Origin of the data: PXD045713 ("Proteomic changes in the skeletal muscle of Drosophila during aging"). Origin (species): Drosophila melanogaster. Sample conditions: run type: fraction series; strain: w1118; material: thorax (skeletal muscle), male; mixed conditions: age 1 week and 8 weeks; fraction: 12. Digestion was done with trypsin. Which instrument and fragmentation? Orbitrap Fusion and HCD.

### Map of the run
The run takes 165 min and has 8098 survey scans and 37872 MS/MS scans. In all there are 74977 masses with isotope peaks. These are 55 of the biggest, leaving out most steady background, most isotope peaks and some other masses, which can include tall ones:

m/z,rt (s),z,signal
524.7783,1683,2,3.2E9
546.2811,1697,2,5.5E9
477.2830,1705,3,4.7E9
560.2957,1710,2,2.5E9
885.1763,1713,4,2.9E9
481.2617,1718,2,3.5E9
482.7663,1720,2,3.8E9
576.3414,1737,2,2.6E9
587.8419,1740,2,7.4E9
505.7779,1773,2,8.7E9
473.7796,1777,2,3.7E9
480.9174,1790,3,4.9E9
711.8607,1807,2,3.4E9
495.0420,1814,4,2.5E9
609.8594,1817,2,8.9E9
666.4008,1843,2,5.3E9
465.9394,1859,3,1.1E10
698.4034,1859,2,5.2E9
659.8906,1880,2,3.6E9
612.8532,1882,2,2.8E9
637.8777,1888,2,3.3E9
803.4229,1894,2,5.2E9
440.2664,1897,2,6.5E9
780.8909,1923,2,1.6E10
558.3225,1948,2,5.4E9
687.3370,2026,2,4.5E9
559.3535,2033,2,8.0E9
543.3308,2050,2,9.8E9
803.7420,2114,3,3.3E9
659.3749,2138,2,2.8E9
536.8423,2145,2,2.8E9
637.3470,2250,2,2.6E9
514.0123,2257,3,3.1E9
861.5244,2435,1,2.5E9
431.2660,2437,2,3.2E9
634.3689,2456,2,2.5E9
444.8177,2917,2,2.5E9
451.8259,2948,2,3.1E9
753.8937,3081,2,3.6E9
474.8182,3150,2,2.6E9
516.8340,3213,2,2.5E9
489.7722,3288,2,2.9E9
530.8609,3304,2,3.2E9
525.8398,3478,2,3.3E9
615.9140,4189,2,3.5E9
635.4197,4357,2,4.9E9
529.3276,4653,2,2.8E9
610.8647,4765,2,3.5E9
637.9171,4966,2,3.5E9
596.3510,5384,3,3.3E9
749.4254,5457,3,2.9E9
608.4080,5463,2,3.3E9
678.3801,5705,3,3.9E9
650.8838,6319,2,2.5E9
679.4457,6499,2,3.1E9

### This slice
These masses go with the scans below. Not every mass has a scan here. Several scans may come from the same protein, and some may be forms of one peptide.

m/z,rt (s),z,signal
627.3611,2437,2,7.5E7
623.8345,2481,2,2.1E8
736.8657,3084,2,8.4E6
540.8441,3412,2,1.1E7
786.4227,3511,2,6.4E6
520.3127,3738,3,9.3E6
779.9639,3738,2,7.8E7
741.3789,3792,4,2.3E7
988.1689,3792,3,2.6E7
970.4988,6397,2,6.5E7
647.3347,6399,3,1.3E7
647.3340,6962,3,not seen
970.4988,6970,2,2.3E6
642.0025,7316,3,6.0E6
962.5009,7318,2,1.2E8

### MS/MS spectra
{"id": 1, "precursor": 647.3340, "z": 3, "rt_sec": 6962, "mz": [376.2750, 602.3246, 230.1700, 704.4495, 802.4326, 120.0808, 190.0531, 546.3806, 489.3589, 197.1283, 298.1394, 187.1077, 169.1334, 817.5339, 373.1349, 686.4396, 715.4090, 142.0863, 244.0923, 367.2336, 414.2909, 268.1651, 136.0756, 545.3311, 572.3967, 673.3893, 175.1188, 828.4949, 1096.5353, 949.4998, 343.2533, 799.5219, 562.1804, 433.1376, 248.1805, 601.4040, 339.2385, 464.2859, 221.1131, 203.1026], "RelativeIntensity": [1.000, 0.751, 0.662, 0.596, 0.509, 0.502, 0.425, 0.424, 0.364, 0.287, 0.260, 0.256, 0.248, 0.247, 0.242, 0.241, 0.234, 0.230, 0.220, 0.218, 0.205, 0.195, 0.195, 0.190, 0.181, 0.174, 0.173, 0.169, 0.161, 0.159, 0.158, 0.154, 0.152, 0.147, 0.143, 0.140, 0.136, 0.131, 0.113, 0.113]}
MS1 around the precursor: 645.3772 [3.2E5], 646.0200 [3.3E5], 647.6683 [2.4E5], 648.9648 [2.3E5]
Possible identities:
1. (+42.01)-M(+15.99)NEEYDAIVLGTGLK(+229.16) [99%]
Peak annotations: 136.0756 imm Y, 190.0531 b1+, 230.1700 intact tag, 373.1349 internal NEE, 376.2750 y1+, 433.1376 b3+, 489.3589 y2+, 546.3806 y3+, 562.1804 b4+, 686.4396 y5-H2O+, 704.4495 y5+, 799.5219 y6-H2O+, 817.5339 y6+

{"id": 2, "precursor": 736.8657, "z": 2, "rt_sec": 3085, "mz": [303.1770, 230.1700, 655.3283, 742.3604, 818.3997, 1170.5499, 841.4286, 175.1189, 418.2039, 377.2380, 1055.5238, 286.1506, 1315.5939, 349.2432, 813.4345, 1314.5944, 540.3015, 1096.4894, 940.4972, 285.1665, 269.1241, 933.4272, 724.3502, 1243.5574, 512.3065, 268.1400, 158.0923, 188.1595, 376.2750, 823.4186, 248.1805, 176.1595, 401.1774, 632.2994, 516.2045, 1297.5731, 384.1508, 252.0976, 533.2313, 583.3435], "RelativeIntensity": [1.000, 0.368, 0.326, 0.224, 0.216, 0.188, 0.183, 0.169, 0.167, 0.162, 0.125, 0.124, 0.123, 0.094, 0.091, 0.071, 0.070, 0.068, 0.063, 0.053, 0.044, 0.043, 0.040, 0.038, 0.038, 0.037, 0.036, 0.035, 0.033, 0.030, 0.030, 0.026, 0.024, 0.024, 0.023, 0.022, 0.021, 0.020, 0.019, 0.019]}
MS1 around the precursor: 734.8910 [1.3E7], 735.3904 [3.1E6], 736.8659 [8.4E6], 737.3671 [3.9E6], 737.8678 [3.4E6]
Possible identities:
1. (+229.16)-FYDSVVDDQR [99%]
Peak annotations: 158.0923 y1-NH3+, 175.1189 y1+, 230.1700 intact tag, 285.1665 y2-H2O+, 286.1506 y2-NH3+, 303.1770 y2+, 349.2432 a1+, 377.2380 b1+, 401.1774 y3-NH3+, 418.2039 y3+, 512.3065 a2+, 516.2045 y4-NH3+, 533.2313 y4+, 540.3015 b2+, 632.2994 y5+, 655.3283 b3+, 724.3502 b4-H2O+, 742.3604 b4+, 813.4345 a5+, 818.3997 y7+, 823.4186 b5-H2O+, 841.4286 b5+, 933.4272 y8+, 940.4972 b6+, 1055.5238 b7+, 1096.4894 y9+, 1170.5499 b8+

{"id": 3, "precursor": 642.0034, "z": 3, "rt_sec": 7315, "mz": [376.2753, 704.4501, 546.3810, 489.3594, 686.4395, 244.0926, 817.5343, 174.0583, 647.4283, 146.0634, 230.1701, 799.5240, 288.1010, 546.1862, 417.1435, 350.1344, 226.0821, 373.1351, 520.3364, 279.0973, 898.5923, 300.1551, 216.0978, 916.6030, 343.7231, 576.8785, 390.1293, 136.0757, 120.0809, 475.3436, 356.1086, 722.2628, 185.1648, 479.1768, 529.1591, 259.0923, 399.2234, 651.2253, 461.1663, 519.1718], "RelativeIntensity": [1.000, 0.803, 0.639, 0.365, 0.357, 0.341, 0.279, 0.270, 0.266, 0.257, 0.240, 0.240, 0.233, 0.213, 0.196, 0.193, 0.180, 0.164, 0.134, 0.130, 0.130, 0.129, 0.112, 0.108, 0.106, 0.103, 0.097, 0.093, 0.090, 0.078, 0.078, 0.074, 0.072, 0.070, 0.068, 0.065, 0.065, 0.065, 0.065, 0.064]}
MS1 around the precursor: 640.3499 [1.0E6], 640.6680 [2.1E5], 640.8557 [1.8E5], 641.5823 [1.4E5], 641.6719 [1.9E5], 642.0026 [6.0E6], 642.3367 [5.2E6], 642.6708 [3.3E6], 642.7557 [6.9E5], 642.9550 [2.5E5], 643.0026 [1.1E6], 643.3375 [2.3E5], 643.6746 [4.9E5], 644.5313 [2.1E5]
Compared with scan 1, this peptide measures about 15.99 Da lighter. Recurring here: scan 1's y1+, y2+, y3+, y5+ and y6+. Shifted by that mass: that scan's b1+ to 174.0583, b3+ to 417.1435, b4+ to 546.1862.
Possible identities:
1. (+42.01)-MNEEYDAIVLGTGLK(+229.16) [99%]
Peak annotations: 136.0757 imm Y, 146.0634 a1+, 174.0583 b1+, 216.0978 internal GTG, 226.0821 internal NE-H2O, 230.1701 intact tag, 244.0926 internal NE, 259.0923 internal EE, 279.0973 internal YD, 288.1010 b2+, 300.1551 internal DAI, 343.7231 y5-H2O++, 350.1344 internal YDA, 373.1351 internal NEE, 376.2753 y1+, 399.2234 internal DAIV, 417.1435 b3+, 479.1768 internal EYDA, 489.3594 y2+, 529.1591 b4-NH3+, 546.1862 b4+, 546.3810 y3+, 647.4283 y4+, 686.4395 y5-H2O+, 704.4501 y5+, 799.5240 y6-H2O+, 817.5343 y6+, 898.5923 y7-H2O+, 916.6030 y7+

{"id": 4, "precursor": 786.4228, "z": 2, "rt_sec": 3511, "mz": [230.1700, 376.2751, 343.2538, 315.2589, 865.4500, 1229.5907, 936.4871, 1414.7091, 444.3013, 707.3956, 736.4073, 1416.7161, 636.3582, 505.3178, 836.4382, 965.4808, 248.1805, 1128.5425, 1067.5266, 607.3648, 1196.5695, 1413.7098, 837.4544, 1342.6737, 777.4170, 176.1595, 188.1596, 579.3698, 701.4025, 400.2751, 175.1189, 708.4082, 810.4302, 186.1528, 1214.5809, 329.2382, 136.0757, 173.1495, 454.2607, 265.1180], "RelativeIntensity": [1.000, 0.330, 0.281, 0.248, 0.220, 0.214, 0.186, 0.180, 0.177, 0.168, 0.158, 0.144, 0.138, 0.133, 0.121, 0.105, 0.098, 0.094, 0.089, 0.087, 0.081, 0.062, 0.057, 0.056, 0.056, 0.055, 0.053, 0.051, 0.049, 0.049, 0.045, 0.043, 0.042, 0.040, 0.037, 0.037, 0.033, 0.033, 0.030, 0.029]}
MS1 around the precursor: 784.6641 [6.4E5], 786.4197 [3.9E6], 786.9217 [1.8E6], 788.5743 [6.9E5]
Possible identities:
1. (+229.16)-ITYEEAMEK(+229.16) [99%]
Peak annotations: 136.0757 imm Y, 230.1700 intact tag, 265.1180 internal TY, 315.2589 a1+, 343.2538 b1+, 376.2751 y1+, 444.3013 b2+, 505.3178 y2+, 579.3698 a3+, 607.3648 b3+, 636.3582 y3+, 707.3956 y4+, 708.4082 a4+, 736.4073 b4+, 777.4170 precursor-H2O++, 836.4382 y5+, 837.4544 a5+, 865.4500 b5+, 936.4871 b6+, 965.4808 y6+, 1067.5266 b7+, 1128.5425 y7+, 1196.5695 b8+, 1229.5907 y8+

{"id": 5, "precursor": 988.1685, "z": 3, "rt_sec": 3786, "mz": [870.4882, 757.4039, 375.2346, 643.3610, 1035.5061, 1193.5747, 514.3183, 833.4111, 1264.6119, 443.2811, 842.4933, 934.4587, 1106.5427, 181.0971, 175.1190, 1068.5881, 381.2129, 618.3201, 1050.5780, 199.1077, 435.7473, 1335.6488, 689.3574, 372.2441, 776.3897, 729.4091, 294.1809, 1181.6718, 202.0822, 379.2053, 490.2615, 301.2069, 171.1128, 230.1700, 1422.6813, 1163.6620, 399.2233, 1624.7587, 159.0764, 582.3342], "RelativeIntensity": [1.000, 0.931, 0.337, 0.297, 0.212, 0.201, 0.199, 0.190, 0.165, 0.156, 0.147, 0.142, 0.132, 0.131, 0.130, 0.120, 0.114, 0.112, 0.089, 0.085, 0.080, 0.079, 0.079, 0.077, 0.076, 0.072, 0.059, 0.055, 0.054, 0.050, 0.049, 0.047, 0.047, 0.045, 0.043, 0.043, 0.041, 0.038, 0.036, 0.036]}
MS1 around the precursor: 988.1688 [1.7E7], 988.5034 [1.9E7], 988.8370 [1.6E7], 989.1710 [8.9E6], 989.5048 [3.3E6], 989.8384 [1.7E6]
Possible identities:
1. (+229.16)-AAAAENLPTISASNSAASATTGSAGADSLR [99%]
Peak annotations: 159.0764 internal SA, 171.1128 internal PT-CO, 175.1190 y1+, 181.0971 internal PT-H2O, 199.1077 internal PT, 202.0822 internal SN, 230.1700 intact tag, 301.2069 b1+, 372.2441 b2+, 375.2346 y3+, 399.2233 internal PTIS, 443.2811 b3+, 490.2615 y4+, 514.3183 b4+, 618.3201 y6+, 643.3610 b5+, 689.3574 y7+, 729.4091 a6+, 757.4039 b6+, 776.3897 y8+, 833.4111 y9+, 842.4933 a7+, 870.4882 b7+, 934.4587 y10+, 1035.5061 y11+, 1050.5780 b9-H2O+, 1068.5881 b9+, 1106.5427 y12+, 1163.6620 b10-H2O+, 1181.6718 b10+, 1193.5747 y13+, 1264.6119 y14+, 1335.6488 y15+, 1422.6813 y16+

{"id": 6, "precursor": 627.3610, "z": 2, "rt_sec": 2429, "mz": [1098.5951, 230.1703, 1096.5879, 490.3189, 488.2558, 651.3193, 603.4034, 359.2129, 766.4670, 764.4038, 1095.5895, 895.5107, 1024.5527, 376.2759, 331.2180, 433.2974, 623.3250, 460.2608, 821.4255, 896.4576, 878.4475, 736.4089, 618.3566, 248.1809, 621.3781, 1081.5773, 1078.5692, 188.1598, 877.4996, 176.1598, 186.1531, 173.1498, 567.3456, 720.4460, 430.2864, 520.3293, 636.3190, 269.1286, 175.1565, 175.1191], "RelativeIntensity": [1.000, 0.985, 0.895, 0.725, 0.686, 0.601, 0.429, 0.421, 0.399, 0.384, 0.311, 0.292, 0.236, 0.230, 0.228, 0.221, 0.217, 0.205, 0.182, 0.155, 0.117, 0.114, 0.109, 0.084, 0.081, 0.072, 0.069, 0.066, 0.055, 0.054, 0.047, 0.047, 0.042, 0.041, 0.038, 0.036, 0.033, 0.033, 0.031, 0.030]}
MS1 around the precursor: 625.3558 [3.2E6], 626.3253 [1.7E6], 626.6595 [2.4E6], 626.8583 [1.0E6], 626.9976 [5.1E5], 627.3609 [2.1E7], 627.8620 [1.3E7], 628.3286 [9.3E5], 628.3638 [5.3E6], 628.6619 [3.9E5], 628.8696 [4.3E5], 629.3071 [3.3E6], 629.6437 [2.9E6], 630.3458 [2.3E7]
Possible identities:
1. (+229.16)-EEYLGGK(+229.16) [99%]
Peak annotations: 230.1703 intact tag, 331.2180 a1+, 359.2129 b1+, 376.2759 y1+, 433.2974 y2+, 460.2608 a2+, 488.2558 b2+, 490.3189 y3+, 603.4034 y4+, 618.3566 precursor-H2O++, 623.3250 a3+, 651.3193 b3+, 736.4089 a4+, 764.4038 b4+, 766.4670 y5+, 821.4255 b5+, 877.4996 y6-H2O+, 878.4475 b6+, 895.5107 y6+

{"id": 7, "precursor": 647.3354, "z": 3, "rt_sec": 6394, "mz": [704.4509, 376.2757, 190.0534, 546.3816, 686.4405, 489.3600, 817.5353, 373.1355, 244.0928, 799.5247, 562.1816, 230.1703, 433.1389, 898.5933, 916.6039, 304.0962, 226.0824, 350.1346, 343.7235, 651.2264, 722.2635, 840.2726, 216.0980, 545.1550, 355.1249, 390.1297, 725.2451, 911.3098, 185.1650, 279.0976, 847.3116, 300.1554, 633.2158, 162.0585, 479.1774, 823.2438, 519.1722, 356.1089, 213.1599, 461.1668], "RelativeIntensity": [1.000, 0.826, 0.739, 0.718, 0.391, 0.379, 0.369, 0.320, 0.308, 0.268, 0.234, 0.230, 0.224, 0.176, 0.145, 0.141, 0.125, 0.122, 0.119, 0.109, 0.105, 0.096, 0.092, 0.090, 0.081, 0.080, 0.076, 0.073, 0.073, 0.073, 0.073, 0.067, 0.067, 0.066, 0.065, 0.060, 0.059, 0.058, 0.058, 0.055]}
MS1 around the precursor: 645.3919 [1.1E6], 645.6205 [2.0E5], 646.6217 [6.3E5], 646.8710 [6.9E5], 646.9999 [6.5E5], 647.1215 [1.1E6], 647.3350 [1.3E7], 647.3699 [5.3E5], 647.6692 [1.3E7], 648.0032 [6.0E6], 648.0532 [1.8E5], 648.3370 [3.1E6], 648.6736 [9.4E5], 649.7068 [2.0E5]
Same precursor as scan 1, but 9 min earlier. Recurring here: that scan's b1+, b3+, b4+, y1+, y2+, y3+, y5+ and y6+.
Possible identities:
1. (+42.01)-M(+15.99)NEEYDAIVLGTGLK(+229.16) [99%]
Peak annotations: 162.0585 a1+, 185.1650 internal IV-CO, 190.0534 b1+, 213.1599 internal IV, 216.0980 internal GTG, 226.0824 internal NE-H2O, 230.1703 intact tag, 244.0928 internal NE, 279.0976 internal YD, 300.1554 internal DAI, 304.0962 b2+, 343.7235 y5-H2O++, 350.1346 internal YDA, 355.1249 internal NEE-H2O, 373.1355 internal NEE, 376.2757 y1+, 433.1389 b3+, 479.1774 internal EYDA, 489.3600 y2+, 545.1550 b4-NH3+, 546.3816 y3+, 562.1816 b4+, 686.4405 y5-H2O+, 704.4509 y5+, 725.2451 b5+, 799.5247 y6-H2O+, 817.5353 y6+, 823.2438 b6-NH3+, 840.2726 b6+, 847.3116 b7-CH4SO+, 898.5933 y7-H2O+, 911.3098 b7+, 916.6039 y7+

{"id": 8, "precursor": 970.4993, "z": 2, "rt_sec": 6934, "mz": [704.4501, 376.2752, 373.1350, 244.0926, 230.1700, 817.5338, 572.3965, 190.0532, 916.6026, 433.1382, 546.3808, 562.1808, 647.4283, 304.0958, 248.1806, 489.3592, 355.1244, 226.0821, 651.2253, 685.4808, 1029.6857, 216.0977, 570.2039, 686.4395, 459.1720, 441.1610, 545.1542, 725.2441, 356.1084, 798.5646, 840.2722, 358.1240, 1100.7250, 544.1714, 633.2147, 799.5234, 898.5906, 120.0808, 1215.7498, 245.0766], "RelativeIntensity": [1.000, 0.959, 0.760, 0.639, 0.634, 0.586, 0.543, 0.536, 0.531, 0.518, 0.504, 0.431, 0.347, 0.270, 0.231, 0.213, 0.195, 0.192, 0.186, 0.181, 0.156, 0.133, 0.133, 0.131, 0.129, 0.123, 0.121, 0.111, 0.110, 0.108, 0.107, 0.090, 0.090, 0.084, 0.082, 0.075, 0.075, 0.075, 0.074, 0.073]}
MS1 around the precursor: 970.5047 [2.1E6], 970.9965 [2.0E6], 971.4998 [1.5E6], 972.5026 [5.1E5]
The same neutral mass as scan 7, at another charge, but 9 min later. Recurring here: scan 7's b5+, b6+, y1+, y2+, y3+, y5+, y6+ and y7+.
Possible identities:
1. (+42.01)-M(+15.99)NEEYDAIVLGTGLK(+229.16) [99%]
Peak annotations: 190.0532 b1+, 216.0977 internal GTG, 226.0821 internal NE-H2O, 230.1700 intact tag, 244.0926 internal NE, 304.0958 b2+, 355.1244 internal NEE-H2O, 373.1350 internal NEE, 376.2752 y1+, 433.1382 b3+, 489.3592 y2+, 544.1714 b4-H2O+, 545.1542 b4-NH3+, 546.3808 y3+, 562.1808 b4+, 647.4283 y4+, 686.4395 y5-H2O+, 704.4501 y5+, 725.2441 b5+, 799.5234 y6-H2O+, 817.5338 y6+, 840.2722 b6+, 898.5906 y7-H2O+, 916.6026 y7+, 1029.6857 y8+, 1100.7250 y9+, 1215.7498 y10+

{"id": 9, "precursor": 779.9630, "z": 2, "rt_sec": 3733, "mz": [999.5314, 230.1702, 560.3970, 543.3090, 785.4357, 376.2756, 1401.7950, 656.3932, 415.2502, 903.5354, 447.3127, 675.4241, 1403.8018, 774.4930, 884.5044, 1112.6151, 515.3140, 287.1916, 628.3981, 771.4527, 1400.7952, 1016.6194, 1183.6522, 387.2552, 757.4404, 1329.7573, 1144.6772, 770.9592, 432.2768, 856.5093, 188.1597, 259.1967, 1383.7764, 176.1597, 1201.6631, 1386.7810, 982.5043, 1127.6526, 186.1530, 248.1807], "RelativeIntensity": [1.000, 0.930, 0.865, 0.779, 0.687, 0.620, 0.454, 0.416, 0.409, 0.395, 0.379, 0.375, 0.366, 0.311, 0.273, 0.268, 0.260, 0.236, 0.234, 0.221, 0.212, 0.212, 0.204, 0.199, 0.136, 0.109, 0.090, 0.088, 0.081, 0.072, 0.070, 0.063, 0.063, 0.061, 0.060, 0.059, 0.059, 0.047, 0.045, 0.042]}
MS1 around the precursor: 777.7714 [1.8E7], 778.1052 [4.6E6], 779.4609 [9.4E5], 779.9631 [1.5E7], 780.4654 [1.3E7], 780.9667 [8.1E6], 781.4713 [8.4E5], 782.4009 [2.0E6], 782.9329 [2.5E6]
Possible identities:
1. (+229.16)-GQQIEVDLAK(+229.16) [99%]
Peak annotations: 230.1702 intact tag, 259.1967 a1+, 287.1916 b1+, 376.2756 y1+, 387.2552 a2+, 415.2502 b2+, 447.3127 y2+, 515.3140 a3+, 543.3090 b3+, 560.3970 y3+, 628.3981 a4+, 656.3932 b4+, 675.4241 y4+, 757.4404 a5+, 770.9592 precursor-H2O++, 771.4527 precursor-NH3++, 774.4930 y5+, 785.4357 b5+, 856.5093 a6+, 884.5044 b6+, 903.5354 y6+, 982.5043 b7-NH3+, 999.5314 b7+, 1016.6194 y7+, 1112.6151 b8+, 1127.6526 y8-NH3+, 1144.6772 y8+, 1183.6522 b9+

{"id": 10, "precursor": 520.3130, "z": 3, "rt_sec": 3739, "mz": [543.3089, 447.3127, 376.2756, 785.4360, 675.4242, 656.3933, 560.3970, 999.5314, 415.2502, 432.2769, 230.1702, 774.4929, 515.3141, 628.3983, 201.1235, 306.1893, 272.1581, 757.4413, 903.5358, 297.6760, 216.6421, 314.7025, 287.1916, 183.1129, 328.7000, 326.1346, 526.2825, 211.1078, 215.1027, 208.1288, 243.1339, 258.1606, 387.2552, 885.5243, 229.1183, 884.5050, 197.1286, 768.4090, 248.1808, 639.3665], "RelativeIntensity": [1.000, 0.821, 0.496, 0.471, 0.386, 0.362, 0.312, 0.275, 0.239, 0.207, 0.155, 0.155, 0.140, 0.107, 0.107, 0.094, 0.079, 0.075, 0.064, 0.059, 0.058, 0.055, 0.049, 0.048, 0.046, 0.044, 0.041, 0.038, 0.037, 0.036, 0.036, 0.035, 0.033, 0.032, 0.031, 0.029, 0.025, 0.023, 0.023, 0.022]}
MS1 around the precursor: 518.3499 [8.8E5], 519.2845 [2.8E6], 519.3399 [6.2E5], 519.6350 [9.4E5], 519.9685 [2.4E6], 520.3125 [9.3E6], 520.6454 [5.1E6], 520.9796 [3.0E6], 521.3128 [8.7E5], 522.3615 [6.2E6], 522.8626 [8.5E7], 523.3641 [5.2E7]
Same neutral mass as scan 9, at another charge and at about the same time. Shared peaks include scan 9's b6+, b7+, y1+, y2+, y3+, y4+, y5+ and y6+.
Possible identities:
1. (+229.16)-GQQIEVDLAK(+229.16) [99%]
Peak annotations: 201.1235 internal EV-CO, 211.1078 internal EV-H2O, 215.1027 internal VD, 229.1183 internal EV, 230.1702 intact tag, 243.1339 internal IE, 287.1916 b1+, 376.2756 y1+, 387.2552 a2+, 415.2502 b2+, 447.3127 y2+, 515.3141 a3+, 526.2825 b3-NH3+, 543.3089 b3+, 560.3970 y3+, 628.3983 a4+, 639.3665 b4-NH3+, 656.3933 b4+, 675.4242 y4+, 757.4413 a5+, 768.4090 b5-NH3+, 774.4929 y5+, 785.4360 b5+, 884.5050 b6+, 885.5243 y6-H2O+, 903.5358 y6+, 999.5314 b7+

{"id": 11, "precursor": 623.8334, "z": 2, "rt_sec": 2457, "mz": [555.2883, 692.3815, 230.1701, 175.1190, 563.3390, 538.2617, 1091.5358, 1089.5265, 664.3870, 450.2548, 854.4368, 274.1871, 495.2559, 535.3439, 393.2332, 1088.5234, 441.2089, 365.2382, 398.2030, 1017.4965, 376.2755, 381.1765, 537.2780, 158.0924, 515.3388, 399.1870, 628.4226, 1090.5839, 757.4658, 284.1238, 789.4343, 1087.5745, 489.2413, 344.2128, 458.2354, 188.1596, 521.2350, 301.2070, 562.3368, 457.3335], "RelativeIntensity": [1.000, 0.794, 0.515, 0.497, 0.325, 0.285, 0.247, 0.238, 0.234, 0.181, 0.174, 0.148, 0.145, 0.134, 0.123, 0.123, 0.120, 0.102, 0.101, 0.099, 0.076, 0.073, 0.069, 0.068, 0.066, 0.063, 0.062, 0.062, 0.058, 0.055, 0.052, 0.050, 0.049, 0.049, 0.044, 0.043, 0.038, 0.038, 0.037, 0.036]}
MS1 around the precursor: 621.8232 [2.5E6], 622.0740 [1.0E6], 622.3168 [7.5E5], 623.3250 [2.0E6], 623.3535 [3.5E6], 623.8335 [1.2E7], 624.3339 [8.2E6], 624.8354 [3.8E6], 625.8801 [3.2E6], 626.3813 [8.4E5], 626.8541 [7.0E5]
Possible identities:
1. (+229.16)-YGLEPPGER [99%]
Peak annotations: 158.0924 y1-NH3+, 175.1190 y1+, 230.1701 intact tag, 284.1238 internal PGE, 365.2382 a1+, 381.1765 internal EPPG, 393.2332 b1+, 441.2089 y4-NH3+, 450.2548 b2+, 458.2354 y4+, 535.3439 a3+, 537.2780 y5-H2O+, 538.2617 y5-NH3+, 555.2883 y5+, 563.3390 b3+, 664.3870 a4+, 692.3815 b4+, 789.4343 b5+, 854.4368 y8+

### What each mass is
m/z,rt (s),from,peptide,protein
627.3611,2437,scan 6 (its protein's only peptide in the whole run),(+229.16)-EEYLGGK(+229.16),GH11762p (Q9VY05) (rests on one peptide)
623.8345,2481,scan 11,(+229.16)-YGLEPPGER,Gdi
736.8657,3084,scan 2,(+229.16)-FYDSVVDDQR,Cubn2
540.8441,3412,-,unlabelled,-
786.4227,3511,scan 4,(+229.16)-ITYEEAMEK(+229.16),AspRS-m
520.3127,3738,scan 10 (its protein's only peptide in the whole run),(+229.16)-GQQIEVDLAK(+229.16),Akap200 (or a close relative) (rests on one peptide)
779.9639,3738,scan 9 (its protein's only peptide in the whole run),(+229.16)-GQQIEVDLAK(+229.16),Akap200 (or a close relative) (rests on one peptide)
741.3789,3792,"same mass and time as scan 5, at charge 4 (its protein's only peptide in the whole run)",(+229.16)-AAAAENLPTISASNSAASATTGSAGADSLR,DmTOM1 (rests on one peptide)
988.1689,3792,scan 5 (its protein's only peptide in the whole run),(+229.16)-AAAAENLPTISASNSAASATTGSAGADSLR,DmTOM1 (rests on one peptide)
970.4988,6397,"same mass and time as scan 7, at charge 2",(+42.01)-M(+15.99)NEEYDAIVLGTGLK(+229.16),Gdi
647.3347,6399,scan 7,(+42.01)-M(+15.99)NEEYDAIVLGTGLK(+229.16),Gdi
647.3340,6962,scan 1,(+42.01)-M(+15.99)NEEYDAIVLGTGLK(+229.16),Gdi
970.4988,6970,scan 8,(+42.01)-M(+15.99)NEEYDAIVLGTGLK(+229.16),Gdi
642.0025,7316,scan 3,(+42.01)-MNEEYDAIVLGTGLK(+229.16),Gdi
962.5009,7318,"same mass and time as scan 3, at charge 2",(+42.01)-MNEEYDAIVLGTGLK(+229.16),Gdi

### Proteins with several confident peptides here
- Scans 1, 3, 7, 8 and 11: 2 peptides of Rab GDP dissociation inhibitor (Gdi, Q9VLB7). These scans cover residues 1-15 and 56-64 of its 443 residues.